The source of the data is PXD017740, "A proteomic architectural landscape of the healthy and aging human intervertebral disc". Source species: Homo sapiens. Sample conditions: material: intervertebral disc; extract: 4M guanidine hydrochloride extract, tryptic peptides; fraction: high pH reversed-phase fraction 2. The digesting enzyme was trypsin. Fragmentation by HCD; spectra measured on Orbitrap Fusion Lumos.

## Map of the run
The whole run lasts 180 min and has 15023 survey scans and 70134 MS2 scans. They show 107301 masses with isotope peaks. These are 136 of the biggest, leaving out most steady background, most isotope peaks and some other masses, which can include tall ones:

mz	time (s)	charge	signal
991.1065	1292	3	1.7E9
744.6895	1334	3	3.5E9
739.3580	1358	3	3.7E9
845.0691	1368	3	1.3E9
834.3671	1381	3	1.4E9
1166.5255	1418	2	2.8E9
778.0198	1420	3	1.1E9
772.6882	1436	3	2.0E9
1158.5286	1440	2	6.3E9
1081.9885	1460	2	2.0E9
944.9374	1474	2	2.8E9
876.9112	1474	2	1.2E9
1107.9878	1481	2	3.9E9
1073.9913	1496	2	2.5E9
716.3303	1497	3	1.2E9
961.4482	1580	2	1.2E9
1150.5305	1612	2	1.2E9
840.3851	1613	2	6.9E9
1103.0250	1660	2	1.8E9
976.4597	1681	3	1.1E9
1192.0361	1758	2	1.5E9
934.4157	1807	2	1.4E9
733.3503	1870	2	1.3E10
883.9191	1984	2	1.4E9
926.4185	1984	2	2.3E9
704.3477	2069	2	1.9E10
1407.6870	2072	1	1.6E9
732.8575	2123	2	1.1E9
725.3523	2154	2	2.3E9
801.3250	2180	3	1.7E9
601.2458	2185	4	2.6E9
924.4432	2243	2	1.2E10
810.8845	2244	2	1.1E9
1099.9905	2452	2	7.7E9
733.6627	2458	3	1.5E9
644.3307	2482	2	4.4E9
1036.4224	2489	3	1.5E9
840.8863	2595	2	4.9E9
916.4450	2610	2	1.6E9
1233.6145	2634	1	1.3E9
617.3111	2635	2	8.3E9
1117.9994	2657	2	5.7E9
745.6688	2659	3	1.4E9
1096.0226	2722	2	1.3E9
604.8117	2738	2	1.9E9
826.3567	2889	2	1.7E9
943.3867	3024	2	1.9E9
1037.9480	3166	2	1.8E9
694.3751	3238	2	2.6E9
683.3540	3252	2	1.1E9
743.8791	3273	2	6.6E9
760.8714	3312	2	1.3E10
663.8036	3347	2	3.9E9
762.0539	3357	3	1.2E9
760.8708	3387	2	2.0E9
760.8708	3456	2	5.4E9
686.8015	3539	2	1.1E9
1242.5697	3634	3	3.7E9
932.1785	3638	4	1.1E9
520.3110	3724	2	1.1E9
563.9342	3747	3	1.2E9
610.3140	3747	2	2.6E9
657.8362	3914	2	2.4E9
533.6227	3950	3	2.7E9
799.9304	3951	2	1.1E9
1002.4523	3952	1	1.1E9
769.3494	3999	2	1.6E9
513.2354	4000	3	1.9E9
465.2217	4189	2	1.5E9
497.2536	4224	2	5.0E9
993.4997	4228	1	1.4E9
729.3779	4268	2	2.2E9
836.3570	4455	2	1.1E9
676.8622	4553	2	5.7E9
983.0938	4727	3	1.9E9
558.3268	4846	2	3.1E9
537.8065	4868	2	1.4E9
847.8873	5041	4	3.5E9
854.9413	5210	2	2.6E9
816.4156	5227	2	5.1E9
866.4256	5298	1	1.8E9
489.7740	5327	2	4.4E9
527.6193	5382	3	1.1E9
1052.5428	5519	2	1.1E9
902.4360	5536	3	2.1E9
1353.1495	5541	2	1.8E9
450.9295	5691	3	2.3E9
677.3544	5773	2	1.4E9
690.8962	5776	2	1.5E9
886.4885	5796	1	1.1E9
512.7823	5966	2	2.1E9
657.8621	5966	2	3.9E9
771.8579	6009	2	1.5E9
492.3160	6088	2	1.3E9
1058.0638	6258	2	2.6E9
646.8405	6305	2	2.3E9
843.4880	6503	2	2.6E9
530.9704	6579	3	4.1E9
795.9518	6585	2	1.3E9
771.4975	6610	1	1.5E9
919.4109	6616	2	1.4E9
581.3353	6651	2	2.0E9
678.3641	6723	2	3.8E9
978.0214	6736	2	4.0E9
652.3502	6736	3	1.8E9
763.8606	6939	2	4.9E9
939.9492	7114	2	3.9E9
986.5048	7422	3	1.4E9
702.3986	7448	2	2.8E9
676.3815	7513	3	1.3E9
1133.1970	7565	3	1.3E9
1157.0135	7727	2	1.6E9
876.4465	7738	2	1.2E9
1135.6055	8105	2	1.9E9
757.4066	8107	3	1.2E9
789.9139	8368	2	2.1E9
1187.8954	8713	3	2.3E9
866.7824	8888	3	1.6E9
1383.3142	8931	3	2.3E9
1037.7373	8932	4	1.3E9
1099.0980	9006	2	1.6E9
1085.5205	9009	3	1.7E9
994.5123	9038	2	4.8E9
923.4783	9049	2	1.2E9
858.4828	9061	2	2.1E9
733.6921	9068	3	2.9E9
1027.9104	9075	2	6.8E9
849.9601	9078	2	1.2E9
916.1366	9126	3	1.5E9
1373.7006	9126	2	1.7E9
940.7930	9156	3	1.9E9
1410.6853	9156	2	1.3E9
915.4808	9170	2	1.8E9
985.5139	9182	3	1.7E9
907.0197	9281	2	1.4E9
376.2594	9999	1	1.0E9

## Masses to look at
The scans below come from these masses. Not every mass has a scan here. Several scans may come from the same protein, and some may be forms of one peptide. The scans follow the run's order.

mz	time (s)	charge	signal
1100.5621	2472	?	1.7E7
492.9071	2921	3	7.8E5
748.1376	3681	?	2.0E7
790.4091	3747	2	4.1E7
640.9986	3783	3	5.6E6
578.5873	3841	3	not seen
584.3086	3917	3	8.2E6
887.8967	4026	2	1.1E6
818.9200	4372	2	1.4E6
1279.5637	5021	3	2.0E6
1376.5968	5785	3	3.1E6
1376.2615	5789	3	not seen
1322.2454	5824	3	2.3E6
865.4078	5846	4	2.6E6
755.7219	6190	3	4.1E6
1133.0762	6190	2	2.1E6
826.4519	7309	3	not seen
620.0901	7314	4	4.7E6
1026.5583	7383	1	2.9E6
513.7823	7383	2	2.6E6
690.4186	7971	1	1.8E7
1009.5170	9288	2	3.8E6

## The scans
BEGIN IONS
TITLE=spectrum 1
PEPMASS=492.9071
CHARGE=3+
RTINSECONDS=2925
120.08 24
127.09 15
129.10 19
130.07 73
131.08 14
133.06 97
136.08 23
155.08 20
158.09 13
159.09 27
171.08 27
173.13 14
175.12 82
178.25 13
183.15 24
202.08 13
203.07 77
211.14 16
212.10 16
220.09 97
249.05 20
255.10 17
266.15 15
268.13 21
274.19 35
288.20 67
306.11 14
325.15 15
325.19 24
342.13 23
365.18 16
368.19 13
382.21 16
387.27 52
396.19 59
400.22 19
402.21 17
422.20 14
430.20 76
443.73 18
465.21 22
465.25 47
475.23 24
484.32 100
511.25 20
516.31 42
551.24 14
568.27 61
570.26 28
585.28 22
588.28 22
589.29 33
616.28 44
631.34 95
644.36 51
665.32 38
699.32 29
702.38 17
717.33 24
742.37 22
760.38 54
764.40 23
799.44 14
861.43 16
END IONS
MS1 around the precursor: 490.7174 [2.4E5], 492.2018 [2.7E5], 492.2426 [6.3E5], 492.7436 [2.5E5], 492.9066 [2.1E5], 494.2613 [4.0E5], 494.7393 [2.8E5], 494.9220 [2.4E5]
Explained peaks: 175.12 y_1 | 288.20 y_2 | 387.27 y_3 | 516.31 y_4 | 631.34 y_5 | 760.38 y_6 | 861.43 y_7 | 430.20 b_4 | 616.28 b_5 | 717.33 b_6 | 158.09 y_1-17 | 742.37 y_6-18 | 699.32 b_6-18 | 402.21 a_4 | 159.09 W immonium
Ranking:
1. RSGEWTEDEVLR, probability 99%
From: Calcyphosin (CAPS, Q13938)

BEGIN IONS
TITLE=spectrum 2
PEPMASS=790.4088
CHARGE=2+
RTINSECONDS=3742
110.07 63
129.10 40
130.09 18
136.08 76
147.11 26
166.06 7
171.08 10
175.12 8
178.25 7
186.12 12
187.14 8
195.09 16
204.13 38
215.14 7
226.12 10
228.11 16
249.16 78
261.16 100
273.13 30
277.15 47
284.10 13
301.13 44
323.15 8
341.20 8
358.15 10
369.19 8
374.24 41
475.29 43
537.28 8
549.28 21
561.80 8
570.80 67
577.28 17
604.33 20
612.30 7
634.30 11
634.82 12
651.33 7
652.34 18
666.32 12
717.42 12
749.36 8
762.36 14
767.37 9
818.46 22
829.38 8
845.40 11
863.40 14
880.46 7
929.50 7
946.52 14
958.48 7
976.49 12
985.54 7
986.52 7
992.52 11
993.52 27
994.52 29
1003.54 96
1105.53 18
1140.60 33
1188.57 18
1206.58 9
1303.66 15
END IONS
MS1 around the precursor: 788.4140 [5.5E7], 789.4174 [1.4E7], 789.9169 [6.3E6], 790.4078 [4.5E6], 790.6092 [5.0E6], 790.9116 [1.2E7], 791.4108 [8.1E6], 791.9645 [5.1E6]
Explained peaks: 147.11 y_1 | 204.13 y_2 | 261.16 y_3 | 374.24 y_4 | 475.29 y_5 | 604.33 y_6 | 717.42 y_7 | 818.46 y_8 | 946.52 y_9 | 1003.54 y_10 | 1140.60 y_11 | 570.80 y_11^2+ | 1303.66 y_12 | 652.34 y_12^2+ | 277.15 b_2 | 577.28 b_4 | 634.30 b_5 | 762.36 b_6 | 863.40 b_7 | 976.49 b_8 | 1105.53 b_9 | 1206.58 b_10 | 129.10 y_1-18 | 130.09 y_1-17 | 186.12 y_2-18 | 929.50 y_9-17 | 985.54 y_10-18 | 986.52 y_10-17 | 561.80 y_11-18^2+ | 845.40 b_7-18 | 958.48 b_8-18 | 1188.57 b_10-18 | 651.33 b_11-18^2+ | 249.16 a_2 | 549.28 a_4 | 187.14 int TL-28 | 195.09 int HG | 215.14 int TL | 273.13 int YH-28 | 301.13 int YH | 323.15 int HGQ | 358.15 int YHG | 110.07 H immonium | 136.08 Y immonium
Ranking:
1. YLYHGQTLETLGGK, probability 99%
From: Transforming growth factor-beta-induced protein ig-h3 (TGFBI, Q15582)

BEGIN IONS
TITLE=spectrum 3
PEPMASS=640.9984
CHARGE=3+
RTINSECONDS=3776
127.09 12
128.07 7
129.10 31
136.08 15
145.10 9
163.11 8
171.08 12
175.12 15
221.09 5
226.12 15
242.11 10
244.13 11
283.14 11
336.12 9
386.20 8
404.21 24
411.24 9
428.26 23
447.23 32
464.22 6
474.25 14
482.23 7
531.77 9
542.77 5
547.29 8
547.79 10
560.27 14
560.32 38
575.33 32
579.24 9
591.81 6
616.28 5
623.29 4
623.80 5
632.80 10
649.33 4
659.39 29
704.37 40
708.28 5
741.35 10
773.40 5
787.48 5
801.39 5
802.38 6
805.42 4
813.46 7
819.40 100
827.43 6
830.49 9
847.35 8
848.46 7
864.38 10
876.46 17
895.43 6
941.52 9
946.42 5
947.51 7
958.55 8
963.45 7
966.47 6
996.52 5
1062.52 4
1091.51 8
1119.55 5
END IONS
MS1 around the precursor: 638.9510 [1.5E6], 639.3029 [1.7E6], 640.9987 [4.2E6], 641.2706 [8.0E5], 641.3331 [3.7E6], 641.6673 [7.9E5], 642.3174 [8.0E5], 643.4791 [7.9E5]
Explained peaks: 175.12 y_1 | 447.23 y_4 | 560.32 y_5 | 659.39 y_6 | 830.49 y_7 | 958.55 y_8 | 864.38 b_8 | 963.45 b_9 | 482.23 b_9^2+ | 1091.51 b_10 | 813.46 y_7-17 | 941.52 y_8-17 | 616.28 b_6-17 | 847.35 b_8-17 | 946.42 b_9-17 | 623.29 b_11-17^2+ | 386.20 int IGTN | 623.80 b_11-17^2+ isotope
Ranking:
1. QHGPNVC[Carbamidomethyl]AVQK[Carbamyl]VIGTNR, probability 40%
From: Transforming growth factor-beta-induced protein ig-h3 (TGFBI, Q15582), if the peptide is right

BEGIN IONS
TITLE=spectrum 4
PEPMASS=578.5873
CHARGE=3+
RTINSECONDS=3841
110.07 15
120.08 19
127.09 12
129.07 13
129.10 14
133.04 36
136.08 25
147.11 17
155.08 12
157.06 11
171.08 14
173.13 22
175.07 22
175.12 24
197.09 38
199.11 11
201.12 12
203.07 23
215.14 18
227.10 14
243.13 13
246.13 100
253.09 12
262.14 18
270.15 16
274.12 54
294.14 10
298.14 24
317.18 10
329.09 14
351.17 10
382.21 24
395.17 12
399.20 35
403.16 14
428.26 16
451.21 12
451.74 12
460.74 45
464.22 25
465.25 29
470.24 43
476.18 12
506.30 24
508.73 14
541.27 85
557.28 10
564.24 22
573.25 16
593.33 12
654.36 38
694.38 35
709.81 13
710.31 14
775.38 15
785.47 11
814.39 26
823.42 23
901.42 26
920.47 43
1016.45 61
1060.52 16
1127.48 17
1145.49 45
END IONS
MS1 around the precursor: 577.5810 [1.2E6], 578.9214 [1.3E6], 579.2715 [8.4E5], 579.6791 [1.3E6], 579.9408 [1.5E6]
Explained peaks: 147.11 y_1 | 262.14 y_2 | 399.20 y_3 | 470.24 y_4 | 541.27 y_5 | 654.36 y_6 | 814.39 y_7 | 901.42 y_8 | 451.21 y_8^2+ | 1016.45 y_9 | 508.73 y_9^2+ | 1145.49 y_10 | 573.25 y_10^2+ | 709.81 y_12^2+ | 203.07 b_2 | 476.18 b_4 | 129.10 y_1-18 | 1127.48 y_10-18 | 564.24 y_10-18^2+ | 298.14 b_3-18 | 175.07 a_2 | 395.17 int AAHD | 403.16 int C[Carbamidomethyl]IE | 110.07 H immonium | 133.04 C(cam) immonium | 710.31 y_12^2+ isotope
Ranking:
1. N[Deamidated]SLC[Carbamidomethyl]IEN[Deamidated]SC[Carbamidomethyl]IAAHDK, probability 98%
From: Transforming growth factor-beta-induced protein ig-h3 (TGFBI, Q15582)

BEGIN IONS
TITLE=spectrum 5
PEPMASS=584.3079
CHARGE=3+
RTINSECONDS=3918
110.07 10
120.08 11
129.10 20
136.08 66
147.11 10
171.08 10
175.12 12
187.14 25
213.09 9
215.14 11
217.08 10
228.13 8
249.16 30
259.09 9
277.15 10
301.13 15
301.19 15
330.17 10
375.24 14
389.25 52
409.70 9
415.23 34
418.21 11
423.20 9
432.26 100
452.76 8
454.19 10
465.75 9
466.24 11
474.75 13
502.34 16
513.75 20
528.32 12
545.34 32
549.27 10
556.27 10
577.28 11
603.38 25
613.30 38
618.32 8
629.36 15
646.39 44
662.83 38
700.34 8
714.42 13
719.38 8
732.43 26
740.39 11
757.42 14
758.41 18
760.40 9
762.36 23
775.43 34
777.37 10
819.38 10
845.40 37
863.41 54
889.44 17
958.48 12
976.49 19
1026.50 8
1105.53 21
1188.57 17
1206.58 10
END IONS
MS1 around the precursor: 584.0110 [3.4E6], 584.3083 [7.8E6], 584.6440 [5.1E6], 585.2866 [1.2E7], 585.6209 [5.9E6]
Relative to scan 2, the neutral mass is about 171.10 Da heavier. Shared peaks include scan 2's b_2, b_4, b_6, b_7, b_8, b_9, b_10 and y_1. Shifted by that mass: scan 2's y_2 to 375.24 (y_3 here), y_3 to 432.26 (y_4 here), y_4 to 545.34 (y_5 here), y_5 to 646.39 (y_6 here), y_6 to 775.43 (y_7 here).
Explained peaks: 147.11 y_1 | 375.24 y_3 | 432.26 y_4 | 545.34 y_5 | 646.39 y_6 | 775.43 y_7 | 277.15 b_2 | 577.28 b_4 | 762.36 b_6 | 863.41 b_7 | 976.49 b_8 | 1105.53 b_9 | 1206.58 b_10 | 129.10 y_1-18 | 301.19 y_2-17 | 415.23 y_4-17 | 528.32 y_5-17 | 629.36 y_6-17 | 757.42 y_7-18 | 758.41 y_7-17 | 845.40 b_7-18 | 423.20 b_7-18^2+ | 958.48 b_8-18 | 1188.57 b_10-18 | 249.16 a_2 | 187.14 int TL-28 | 215.14 int TL | 228.13 int LGG | 301.13 int YH | 110.07 H immonium | 136.08 Y immonium
Ranking:
1. YLYHGQTLETLGGK[Carbamyl]K, probability 90%
From: Transforming growth factor-beta-induced protein ig-h3 (TGFBI, Q15582)

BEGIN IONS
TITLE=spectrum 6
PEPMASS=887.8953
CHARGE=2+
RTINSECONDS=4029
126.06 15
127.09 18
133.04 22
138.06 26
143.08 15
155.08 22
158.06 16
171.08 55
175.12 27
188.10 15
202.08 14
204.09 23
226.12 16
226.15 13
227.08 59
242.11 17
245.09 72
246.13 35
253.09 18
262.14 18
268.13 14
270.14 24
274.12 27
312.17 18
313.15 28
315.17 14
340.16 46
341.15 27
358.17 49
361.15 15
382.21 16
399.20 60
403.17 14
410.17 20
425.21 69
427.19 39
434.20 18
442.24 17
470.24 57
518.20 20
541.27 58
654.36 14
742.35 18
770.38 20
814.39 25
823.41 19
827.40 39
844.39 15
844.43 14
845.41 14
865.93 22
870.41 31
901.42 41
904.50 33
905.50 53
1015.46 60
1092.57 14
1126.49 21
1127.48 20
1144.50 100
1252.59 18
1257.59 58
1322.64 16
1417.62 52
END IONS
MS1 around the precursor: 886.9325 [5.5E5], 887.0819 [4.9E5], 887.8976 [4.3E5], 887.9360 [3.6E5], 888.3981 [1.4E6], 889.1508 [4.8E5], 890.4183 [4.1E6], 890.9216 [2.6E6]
Against scan 4, the neutral mass is about 41.04 Da heavier. The peaks in common include scan 4's y_2, y_3, y_4, y_5, y_6, y_7 and y_8.
Explained peaks: 262.14 y_2 | 399.20 y_3 | 470.24 y_4 | 541.27 y_5 | 654.36 y_6 | 814.39 y_7 | 901.42 y_8 | 1015.46 y_9 | 1144.50 y_10 | 1257.59 y_11 | 1417.62 y_12 | 158.06 b_1 | 245.09 b_2 | 358.17 b_3 | 518.20 b_4 | 1126.49 y_10-18 | 1127.48 y_10-17 | 227.08 b_2-18 | 340.16 b_3-18 | 341.15 b_3-17 | 143.08 int AA | 202.08 int NS | 246.13 int LC[Carbamidomethyl]-28 | 253.09 int HD | 274.12 int LC[Carbamidomethyl] | 361.15 int SLC[Carbamidomethyl] | 403.17 int C[Carbamidomethyl]IE | 133.04 C(cam) immonium
Ranking:
1. [Carbamyl]-NSLC[Carbamidomethyl]IENSC[Carbamidomethyl]IAAHDK, probability 90%
From: Transforming growth factor-beta-induced protein ig-h3 (TGFBI, Q15582)

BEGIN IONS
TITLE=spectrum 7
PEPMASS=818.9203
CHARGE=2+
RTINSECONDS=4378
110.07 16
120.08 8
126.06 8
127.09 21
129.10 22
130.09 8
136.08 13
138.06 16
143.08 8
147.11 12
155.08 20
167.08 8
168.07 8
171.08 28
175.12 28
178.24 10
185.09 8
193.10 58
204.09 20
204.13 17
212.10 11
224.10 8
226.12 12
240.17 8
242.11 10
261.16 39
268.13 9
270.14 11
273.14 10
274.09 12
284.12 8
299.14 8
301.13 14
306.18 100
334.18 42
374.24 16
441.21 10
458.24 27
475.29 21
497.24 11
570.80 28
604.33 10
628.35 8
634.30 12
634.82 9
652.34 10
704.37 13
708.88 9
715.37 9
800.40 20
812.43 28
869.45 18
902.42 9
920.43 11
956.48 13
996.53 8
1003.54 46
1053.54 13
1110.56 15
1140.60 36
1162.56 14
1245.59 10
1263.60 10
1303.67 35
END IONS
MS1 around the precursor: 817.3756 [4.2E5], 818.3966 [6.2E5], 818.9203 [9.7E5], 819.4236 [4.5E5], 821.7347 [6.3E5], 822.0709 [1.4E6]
Compared with scan 2, the neutral mass is about 57.02 Da heavier. The peaks in common include scan 2's y_4, y_5, y_6, y_10, y_11, y_11^2+, y_12 and y_12^2+. Moved by the same mass: scan 2's b_2 to 334.18, b_4 to 634.30, b_7 to 920.43, b_9 to 1162.56, b_10 to 1263.60.
Explained peaks: 147.11 y_1 | 204.13 y_2 | 261.16 y_3 | 374.24 y_4 | 475.29 y_5 | 604.33 y_6 | 1003.54 y_10 | 1140.60 y_11 | 570.80 y_11^2+ | 1303.67 y_12 | 652.34 y_12^2+ | 708.88 y_13^2+ | 334.18 b_2 | 497.24 b_3 | 634.30 b_4 | 920.43 b_7 | 1162.56 b_9 | 1263.60 b_10 | 129.10 y_1-18 | 130.09 y_1-17 | 902.42 b_7-18 | 1245.59 b_10-18 | 193.10 a_1 | 306.18 a_2 | 273.14 int YH-28 | 301.13 int YH | 110.07 H immonium | 136.08 Y immonium
Ranking:
1. [Carbamidomethyl]-YLYHGQTLETLGGK, probability 75%
From: Transforming growth factor-beta-induced protein ig-h3 (TGFBI, Q15582), if the peptide is right

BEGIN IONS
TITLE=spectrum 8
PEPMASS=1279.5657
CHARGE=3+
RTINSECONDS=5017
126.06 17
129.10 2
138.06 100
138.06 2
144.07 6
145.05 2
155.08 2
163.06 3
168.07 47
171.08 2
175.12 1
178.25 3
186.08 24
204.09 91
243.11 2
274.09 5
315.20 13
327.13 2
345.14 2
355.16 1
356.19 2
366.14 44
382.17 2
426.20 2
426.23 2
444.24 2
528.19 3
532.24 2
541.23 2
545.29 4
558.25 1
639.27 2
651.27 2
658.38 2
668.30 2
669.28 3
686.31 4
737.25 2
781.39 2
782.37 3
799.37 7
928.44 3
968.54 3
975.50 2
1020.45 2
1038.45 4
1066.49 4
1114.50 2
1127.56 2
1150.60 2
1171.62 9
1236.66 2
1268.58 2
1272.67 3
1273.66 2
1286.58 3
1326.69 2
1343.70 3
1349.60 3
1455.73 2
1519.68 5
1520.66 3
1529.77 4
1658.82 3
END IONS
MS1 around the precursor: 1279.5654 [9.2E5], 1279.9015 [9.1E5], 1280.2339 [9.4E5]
Explained peaks: none made
Ranking: unidentified

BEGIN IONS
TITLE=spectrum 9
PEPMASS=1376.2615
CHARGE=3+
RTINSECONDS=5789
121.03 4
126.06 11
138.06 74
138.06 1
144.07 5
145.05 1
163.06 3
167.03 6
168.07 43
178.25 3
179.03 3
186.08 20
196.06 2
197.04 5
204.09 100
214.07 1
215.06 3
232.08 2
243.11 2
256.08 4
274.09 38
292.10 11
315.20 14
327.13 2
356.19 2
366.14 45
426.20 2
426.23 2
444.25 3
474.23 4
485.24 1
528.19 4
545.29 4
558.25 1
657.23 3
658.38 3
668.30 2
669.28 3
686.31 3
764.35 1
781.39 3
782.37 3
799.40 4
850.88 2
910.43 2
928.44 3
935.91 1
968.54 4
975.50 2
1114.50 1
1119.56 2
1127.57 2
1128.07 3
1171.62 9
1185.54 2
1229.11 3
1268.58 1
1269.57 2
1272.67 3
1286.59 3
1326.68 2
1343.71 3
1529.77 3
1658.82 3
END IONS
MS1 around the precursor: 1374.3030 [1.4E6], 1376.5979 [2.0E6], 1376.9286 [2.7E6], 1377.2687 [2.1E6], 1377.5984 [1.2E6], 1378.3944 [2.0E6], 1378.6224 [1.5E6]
Explained peaks: 315.20 y_3 | 444.25 y_4 | 545.29 y_5 | 658.38 y_6 | 968.54 y_9 | 1326.68 y_13 | 558.25 b_6 | 686.31 b_7 | 799.40 b_8 | 928.44 b_9 | 1114.50 b_11 | 1185.54 b_12 | 1286.59 b_13 | 426.23 y_4-18 | 327.13 b_4-18 | 426.20 b_5-18 | 668.30 b_7-18 | 669.28 b_7-17 | 781.39 b_8-18 | 782.37 b_8-17 | 910.43 b_9-18 | 1268.58 b_13-18 | 1269.57 b_13-17 | 138.06 HexNAc fragment oxonium | 144.07 HexNAc fragment oxonium | 168.07 HexNAc-2H2O oxonium | 186.08 HexNAc-H2O oxonium | 204.09 HexNAc oxonium | 274.09 NeuAc-H2O oxonium | 292.10 NeuAc oxonium | 366.14 HexHexNAc oxonium | 528.19 Hex2HexNAc oxonium | 657.23 HexHexNAcNeuAc oxonium | 1127.57 Y0^2+ | 1229.11 Y1^2+ | 243.11 int NQ | 356.19 int NQI | 485.24 int NQIE | 1128.07 Y0^2+ isotope
Ranking:
1. ADGTVNQIEGEATPVN[Glycan:HexNAc3Hex6NeuAc1]LTEPAK, probability 90%
From: Apolipoprotein D (APOD, P05090)

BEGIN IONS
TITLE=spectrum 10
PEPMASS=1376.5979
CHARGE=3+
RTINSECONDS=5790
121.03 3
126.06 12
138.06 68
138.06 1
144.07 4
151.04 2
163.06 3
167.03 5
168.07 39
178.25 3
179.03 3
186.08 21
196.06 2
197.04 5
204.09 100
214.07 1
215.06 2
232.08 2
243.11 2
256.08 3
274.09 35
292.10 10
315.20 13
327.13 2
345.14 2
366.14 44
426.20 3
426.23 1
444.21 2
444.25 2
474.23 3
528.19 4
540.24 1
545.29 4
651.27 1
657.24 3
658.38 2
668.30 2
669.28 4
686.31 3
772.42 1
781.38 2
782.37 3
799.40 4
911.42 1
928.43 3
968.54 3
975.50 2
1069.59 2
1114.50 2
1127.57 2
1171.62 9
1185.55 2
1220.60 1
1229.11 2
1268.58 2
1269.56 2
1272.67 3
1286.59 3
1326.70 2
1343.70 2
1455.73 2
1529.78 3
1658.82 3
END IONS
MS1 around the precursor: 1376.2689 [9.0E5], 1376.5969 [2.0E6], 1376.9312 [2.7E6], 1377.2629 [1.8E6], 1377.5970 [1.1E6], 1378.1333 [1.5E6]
Explained peaks: 315.20 y_3 | 444.25 y_4 | 545.29 y_5 | 658.38 y_6 | 772.42 y_7 | 968.54 y_9 | 1069.59 y_10 | 1326.70 y_13 | 1455.73 y_14 | 345.14 b_4 | 444.21 b_5 | 686.31 b_7 | 799.40 b_8 | 928.43 b_9 | 1114.50 b_11 | 1185.55 b_12 | 1286.59 b_13 | 426.23 y_4-18 | 327.13 b_4-18 | 426.20 b_5-18 | 540.24 b_6-18 | 668.30 b_7-18 | 669.28 b_7-17 | 781.38 b_8-18 | 782.37 b_8-17 | 911.42 b_9-17 | 1268.58 b_13-18 | 1269.56 b_13-17 | 138.06 HexNAc fragment oxonium | 144.07 HexNAc fragment oxonium | 168.07 HexNAc-2H2O oxonium | 186.08 HexNAc-H2O oxonium | 204.09 HexNAc oxonium | 274.09 NeuAc-H2O oxonium | 292.10 NeuAc oxonium | 366.14 HexHexNAc oxonium | 528.19 Hex2HexNAc oxonium | 657.24 HexHexNAcNeuAc oxonium | 1127.57 Y0^2+ | 1229.11 Y1^2+ | 243.11 int NQ
Ranking:
1. ADGTVNQIEGEATPVN[Glycan:HexNAc3Hex6NeuAc1]LTEPAK isolated at M+1, probability 90%
From: Apolipoprotein D (APOD, P05090)

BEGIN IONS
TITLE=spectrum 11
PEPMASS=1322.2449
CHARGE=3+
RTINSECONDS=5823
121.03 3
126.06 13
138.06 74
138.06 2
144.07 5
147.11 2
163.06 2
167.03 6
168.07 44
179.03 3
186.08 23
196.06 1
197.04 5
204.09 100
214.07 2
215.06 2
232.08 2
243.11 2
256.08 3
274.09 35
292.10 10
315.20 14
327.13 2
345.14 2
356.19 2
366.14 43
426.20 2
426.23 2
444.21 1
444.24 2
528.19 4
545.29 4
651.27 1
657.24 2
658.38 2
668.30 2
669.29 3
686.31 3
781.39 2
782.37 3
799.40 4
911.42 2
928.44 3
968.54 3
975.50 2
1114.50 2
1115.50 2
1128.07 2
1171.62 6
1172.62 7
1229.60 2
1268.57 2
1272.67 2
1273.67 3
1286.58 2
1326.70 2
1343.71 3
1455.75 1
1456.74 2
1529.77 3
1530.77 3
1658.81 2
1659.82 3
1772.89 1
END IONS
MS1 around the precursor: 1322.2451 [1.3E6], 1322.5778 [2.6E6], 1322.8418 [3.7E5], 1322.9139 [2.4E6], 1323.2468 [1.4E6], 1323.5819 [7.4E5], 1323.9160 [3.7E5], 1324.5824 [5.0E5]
Explained peaks: none made
Ranking: unidentified

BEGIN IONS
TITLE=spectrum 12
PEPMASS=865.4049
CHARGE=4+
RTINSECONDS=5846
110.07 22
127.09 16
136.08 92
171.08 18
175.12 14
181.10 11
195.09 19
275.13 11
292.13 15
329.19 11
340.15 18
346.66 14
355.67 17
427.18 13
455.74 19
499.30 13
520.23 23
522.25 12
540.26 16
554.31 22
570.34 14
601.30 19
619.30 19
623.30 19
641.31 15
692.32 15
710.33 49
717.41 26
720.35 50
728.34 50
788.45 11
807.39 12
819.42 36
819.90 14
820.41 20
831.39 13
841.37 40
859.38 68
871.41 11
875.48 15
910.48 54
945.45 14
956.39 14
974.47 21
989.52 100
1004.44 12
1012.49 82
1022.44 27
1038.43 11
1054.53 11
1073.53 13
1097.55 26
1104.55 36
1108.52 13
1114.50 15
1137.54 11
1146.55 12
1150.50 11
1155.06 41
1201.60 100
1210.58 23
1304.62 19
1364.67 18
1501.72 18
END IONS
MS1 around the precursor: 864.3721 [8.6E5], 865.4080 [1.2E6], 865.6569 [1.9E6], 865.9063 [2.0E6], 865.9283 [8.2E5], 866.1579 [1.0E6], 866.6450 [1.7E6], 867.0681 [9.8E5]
Explained peaks: 175.12 y_1 | 520.23 y_4 | 619.30 y_5 | 720.35 y_6 | 819.42 y_7 | 989.52 y_9 | 1104.55 y_10 | 1201.60 y_11 | 601.30 y_11^2+ | 1364.67 y_12 | 1501.72 y_13 | 819.90 y_14^2+ | 1097.55 y_19^2+ | 1155.06 y_20^2+ | 195.09 b_2 | 427.18 b_4 | 540.26 b_5 | 641.31 b_6 | 728.34 b_7 | 859.38 b_8 | 1022.44 b_9 | 1150.50 b_10 | 1146.55 y_20-17^2+ | 1210.58 y_21-17^2+ | 522.25 b_5-18 | 623.30 b_6-18 | 710.33 b_7-18 | 355.67 b_7-18^2+ | 841.37 b_8-18 | 1004.44 b_9-18 | 831.39 a_8 | 275.13 int HH | 292.13 int YQ | 110.07 H immonium | 136.08 Y immonium | 820.41 y_14^2+ isotope
Ranking:
1. HGMTLTSMYQN[Deamidated]SNIQIHHYPN[Deamidated]GIVTVNC[Carbamidomethyl]AR, probability 60%
2. HGMTLTSMYQNSN[Deamidated]IQIHHYPN[Deamidated]GIVTVNC[Carbamidomethyl]AR, probability 25%
3. HGMTLTSMYQNSNIQ[Deamidated]IHHYPN[Deamidated]GIVTVNC[Carbamidomethyl]AR, probability 10%
From: Transforming growth factor-beta-induced protein ig-h3 (TGFBI, Q15582)

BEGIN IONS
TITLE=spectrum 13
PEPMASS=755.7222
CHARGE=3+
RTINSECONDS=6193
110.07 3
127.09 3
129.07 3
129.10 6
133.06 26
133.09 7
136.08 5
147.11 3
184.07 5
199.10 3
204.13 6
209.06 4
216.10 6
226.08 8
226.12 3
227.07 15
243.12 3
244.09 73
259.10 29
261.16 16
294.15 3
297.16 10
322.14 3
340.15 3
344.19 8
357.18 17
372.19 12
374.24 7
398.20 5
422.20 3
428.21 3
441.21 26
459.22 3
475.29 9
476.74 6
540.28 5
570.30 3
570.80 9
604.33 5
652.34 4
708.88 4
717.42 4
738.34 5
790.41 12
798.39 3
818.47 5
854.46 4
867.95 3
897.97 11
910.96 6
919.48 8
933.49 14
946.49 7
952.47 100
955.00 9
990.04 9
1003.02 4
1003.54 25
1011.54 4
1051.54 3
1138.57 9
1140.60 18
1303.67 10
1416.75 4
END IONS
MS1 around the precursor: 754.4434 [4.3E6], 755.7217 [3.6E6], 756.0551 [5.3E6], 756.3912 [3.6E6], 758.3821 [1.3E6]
Against scan 2, the neutral mass is about 685.34 Da heavier. Recurring here: scan 2's y_6, y_7, y_8, y_10, y_11, y_11^2+, y_12 and y_12^2+.
Explained peaks: 147.11 y_1 | 204.13 y_2 | 261.16 y_3 | 374.24 y_4 | 475.29 y_5 | 604.33 y_6 | 717.42 y_7 | 818.47 y_8 | 1003.54 y_10 | 1140.60 y_11 | 570.80 y_11^2+ | 1303.67 y_12 | 652.34 y_12^2+ | 1416.75 y_13 | 708.88 y_13^2+ | 790.41 y_14^2+ | 919.48 y_16^2+ | 955.00 y_17^2+ | 1011.54 y_18^2+ | 244.09 b_2 | 357.18 b_3 | 428.21 b_4 | 129.10 y_1-18 | 910.96 y_16-17^2+ | 946.49 y_17-17^2+ | 226.08 b_2-18 | 227.07 b_2-17 | 340.15 b_3-17 | 216.10 a_2 | 422.20 int SK[Carbamyl]Y | 110.07 H immonium | 136.08 Y immonium
Ranking:
1. DQLASK[Carbamyl]YLYHGQTLETLGGK, probability 85%
From: Transforming growth factor-beta-induced protein ig-h3 (TGFBI, Q15582)

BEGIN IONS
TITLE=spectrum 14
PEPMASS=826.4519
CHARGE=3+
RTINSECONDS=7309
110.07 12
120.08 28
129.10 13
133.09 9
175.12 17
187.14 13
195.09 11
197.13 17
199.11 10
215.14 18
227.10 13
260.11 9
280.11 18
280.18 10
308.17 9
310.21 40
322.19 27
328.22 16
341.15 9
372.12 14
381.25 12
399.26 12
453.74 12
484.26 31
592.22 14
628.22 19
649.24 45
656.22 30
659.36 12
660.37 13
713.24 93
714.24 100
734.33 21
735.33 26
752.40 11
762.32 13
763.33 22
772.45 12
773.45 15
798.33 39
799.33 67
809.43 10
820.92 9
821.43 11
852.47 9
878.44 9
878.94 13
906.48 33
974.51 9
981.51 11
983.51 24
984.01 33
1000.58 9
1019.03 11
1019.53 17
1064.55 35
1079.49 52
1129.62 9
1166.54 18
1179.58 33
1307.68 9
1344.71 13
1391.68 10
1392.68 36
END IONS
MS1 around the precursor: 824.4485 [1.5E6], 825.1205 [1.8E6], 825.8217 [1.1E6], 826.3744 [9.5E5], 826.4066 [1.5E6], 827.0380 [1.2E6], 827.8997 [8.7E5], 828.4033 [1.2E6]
Explained peaks: 175.12 y_1 | 484.26 y_4 | 809.43 y_7 | 906.48 y_8 | 453.74 y_8^2+ | 1064.55 y_10 | 1179.58 y_11 | 1307.68 y_12 | 820.92 y_15^2+ | 878.44 y_16^2+ | 983.51 y_18^2+ | 1019.03 y_19^2+ | 215.14 b_2 | 328.22 b_3 | 974.51 y_18-18^2+ | 197.13 b_2-18 | 310.21 b_3-18 | 187.14 a_2 | 399.26 int TLLA | 110.07 H immonium | 120.08 F immonium | 821.43 y_15^2+ isotope | 878.94 y_16^2+ isotope | 984.01 y_18^2+ isotope | 1019.53 y_19^2+ isotope
Ranking:
1. LTLLAPLN[Deamidated]SVFKDGTPPIDAHTR, probability 98%
From: Transforming growth factor-beta-induced protein ig-h3 (TGFBI, Q15582)

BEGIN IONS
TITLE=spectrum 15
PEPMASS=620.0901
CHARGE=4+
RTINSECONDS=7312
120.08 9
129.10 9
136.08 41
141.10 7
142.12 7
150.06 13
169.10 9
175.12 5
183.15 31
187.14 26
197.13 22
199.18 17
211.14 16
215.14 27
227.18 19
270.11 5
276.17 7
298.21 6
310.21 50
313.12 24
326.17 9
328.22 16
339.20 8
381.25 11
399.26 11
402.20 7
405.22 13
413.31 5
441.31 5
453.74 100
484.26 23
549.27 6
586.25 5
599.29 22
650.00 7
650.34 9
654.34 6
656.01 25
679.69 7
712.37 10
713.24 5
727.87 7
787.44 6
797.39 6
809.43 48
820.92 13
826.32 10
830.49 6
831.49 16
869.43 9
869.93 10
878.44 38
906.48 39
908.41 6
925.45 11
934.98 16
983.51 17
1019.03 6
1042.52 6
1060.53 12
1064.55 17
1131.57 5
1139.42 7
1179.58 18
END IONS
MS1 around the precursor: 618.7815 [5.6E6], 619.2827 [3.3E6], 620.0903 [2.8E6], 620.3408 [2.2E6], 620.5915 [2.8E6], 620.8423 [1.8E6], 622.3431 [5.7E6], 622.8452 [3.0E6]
Same neutral mass as scan 14, in a different charge state and at about the same time. Recurring here: scan 14's y_8, y_8^2+, y_10, y_11, y_15^2+, y_16^2+, y_18^2+ and y_19^2+.
Explained peaks: 175.12 y_1 | 276.17 y_2 | 484.26 y_4 | 599.29 y_5 | 712.37 y_6 | 809.43 y_7 | 405.22 y_7^2+ | 906.48 y_8 | 453.74 y_8^2+ | 1064.55 y_10 | 1179.58 y_11 | 654.34 y_12^2+ | 727.87 y_13^2+ | 820.92 y_15^2+ | 878.44 y_16^2+ | 934.98 y_17^2+ | 983.51 y_18^2+ | 656.01 y_18^3+ | 1019.03 y_19^2+ | 679.69 y_19^3+ | 215.14 b_2 | 328.22 b_3 | 441.31 b_4 | 869.43 y_16-18^2+ | 197.13 b_2-18 | 310.21 b_3-18 | 187.14 a_2 | 413.31 a_4 | 141.10 int AP-28 | 169.10 int AP | 183.15 int PL-28 | 199.18 int LL-28 | 211.14 int PL | 227.18 int LL | 298.21 int LLA | 326.17 int PLN[Deamidated] | 399.26 int TLLA | 402.20 int KDGT | 120.08 F immonium | 869.93 y_16-18^2+ isotope
Ranking:
1. LTLLAPLN[Deamidated]SVFKDGTPPIDAHTR, probability 99%
From: Transforming growth factor-beta-induced protein ig-h3 (TGFBI, Q15582)

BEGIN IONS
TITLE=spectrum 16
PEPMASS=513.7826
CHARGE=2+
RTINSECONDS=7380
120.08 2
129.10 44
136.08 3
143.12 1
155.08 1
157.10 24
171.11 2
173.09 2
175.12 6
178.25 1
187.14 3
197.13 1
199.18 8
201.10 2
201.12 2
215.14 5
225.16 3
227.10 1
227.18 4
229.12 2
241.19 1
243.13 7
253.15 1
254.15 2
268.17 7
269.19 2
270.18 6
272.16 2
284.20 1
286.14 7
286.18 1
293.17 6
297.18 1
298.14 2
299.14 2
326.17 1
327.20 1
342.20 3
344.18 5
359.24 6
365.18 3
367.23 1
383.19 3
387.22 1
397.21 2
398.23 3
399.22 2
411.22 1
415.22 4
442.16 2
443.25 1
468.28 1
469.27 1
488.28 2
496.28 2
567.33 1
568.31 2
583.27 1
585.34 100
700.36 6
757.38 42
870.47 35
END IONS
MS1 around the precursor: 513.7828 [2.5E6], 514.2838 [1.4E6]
Explained peaks: 175.12 y_1 | 359.24 y_3 | 488.28 y_4 | 585.34 y_5 | 293.17 y_5^2+ | 700.36 y_6 | 757.38 y_7 | 870.47 y_8 | 157.10 b_1 | 270.18 b_2 | 327.20 b_3 | 567.33 y_5-18 | 568.31 y_5-17 | 129.10 a_1 | 143.12 int LG-28 | 171.11 int LG | 227.10 int PE | 286.14 int LGD | 298.14 int PEA | 383.19 int LGDP | 411.22 int PEAL
Ranking:
1. [Carbamyl]-ILGDPEALR, probability 85%
From: Transforming growth factor-beta-induced protein ig-h3 (TGFBI, Q15582)

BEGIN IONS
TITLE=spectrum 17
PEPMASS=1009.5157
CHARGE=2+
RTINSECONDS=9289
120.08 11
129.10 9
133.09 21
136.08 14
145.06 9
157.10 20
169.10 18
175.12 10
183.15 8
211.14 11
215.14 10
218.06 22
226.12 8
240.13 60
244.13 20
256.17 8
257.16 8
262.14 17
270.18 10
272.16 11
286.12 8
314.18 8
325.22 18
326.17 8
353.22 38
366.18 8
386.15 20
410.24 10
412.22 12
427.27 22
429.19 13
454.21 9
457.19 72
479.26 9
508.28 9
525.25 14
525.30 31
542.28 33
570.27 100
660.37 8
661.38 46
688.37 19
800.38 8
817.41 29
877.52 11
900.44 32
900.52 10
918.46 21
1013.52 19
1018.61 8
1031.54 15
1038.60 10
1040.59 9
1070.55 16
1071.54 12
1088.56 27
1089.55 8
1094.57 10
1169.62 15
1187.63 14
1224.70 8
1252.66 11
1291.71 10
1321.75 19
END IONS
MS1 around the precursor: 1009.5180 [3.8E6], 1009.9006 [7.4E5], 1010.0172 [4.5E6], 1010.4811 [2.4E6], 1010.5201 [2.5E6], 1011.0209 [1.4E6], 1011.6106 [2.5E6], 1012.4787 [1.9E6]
Explained peaks: 262.14 y_3 | 218.06 b_2 | 386.15 b_4 | 457.19 b_5 | 570.27 b_6 | 1094.57 b_11 | 145.06 y_2-18 | 244.13 y_3-18 | 429.19 a_5 | 542.28 a_6 | 240.13 int PAA | 256.17 int AAL | 270.18 int LGV | 272.16 int TLG | 353.22 int PAAL | 412.22 int PLSN | 525.30 int PLSNL | 688.37 int PLSNLY | 136.08 Y immonium
Ranking:
1. GC[Carbamidomethyl]PAALPLSNLYETLGVVGS, probability 85%
From: Transforming growth factor-beta-induced protein ig-h3 (TGFBI, Q15582)

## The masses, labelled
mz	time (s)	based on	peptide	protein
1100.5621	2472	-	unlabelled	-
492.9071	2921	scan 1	RSGEWTEDEVLR	CAPS
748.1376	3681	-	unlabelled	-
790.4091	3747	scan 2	YLYHGQTLETLGGK	TGFBI
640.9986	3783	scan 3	QHGPNVC[Carbamidomethyl]AVQK[Carbamyl]VIGTNR (only a guess)	TGFBI, if the peptide is right
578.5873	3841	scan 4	N[Deamidated]SLC[Carbamidomethyl]IEN[Deamidated]SC[Carbamidomethyl]IAAHDK	TGFBI
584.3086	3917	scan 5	YLYHGQTLETLGGK[Carbamyl]K	TGFBI
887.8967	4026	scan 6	[Carbamyl]-NSLC[Carbamidomethyl]IENSC[Carbamidomethyl]IAAHDK	TGFBI
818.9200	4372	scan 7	[Carbamidomethyl]-YLYHGQTLETLGGK (uncertain)	TGFBI, if the peptide is right
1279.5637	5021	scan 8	unlabelled	-
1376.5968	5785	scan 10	ADGTVNQIEGEATPVN[Glycan:HexNAc3Hex6NeuAc1]LTEPAK isolated at M+1	APOD
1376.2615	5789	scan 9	ADGTVNQIEGEATPVN[Glycan:HexNAc3Hex6NeuAc1]LTEPAK	APOD
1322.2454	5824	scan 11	unlabelled	-
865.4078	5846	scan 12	HGMTLTSMYQN[Deamidated]SNIQIHHYPN[Deamidated]GIVTVNC[Carbamidomethyl]AR (site uncertain)	TGFBI
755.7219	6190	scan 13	DQLASK[Carbamyl]YLYHGQTLETLGGK	TGFBI
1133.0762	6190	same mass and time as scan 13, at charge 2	DQLASK[Carbamyl]YLYHGQTLETLGGK	TGFBI
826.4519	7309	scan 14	LTLLAPLN[Deamidated]SVFKDGTPPIDAHTR	TGFBI
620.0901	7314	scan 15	LTLLAPLN[Deamidated]SVFKDGTPPIDAHTR	TGFBI
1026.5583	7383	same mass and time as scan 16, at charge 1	[Carbamyl]-ILGDPEALR	TGFBI
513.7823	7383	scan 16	[Carbamyl]-ILGDPEALR	TGFBI
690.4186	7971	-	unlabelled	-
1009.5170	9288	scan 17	GC[Carbamidomethyl]PAALPLSNLYETLGVVGS	TGFBI

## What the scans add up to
- Scans 2, 4, 5, 6, 12, 13, 14, 15, 16 and 17: 8 peptides of Transforming growth factor-beta-induced protein ig-h3 (TGFBI, Q15582). These scans cover residues 96-115, 187-216, 296-304, 410-432, 442-462 and 470-484 of its 683 residues. Scans 3 and 7 may belong here too.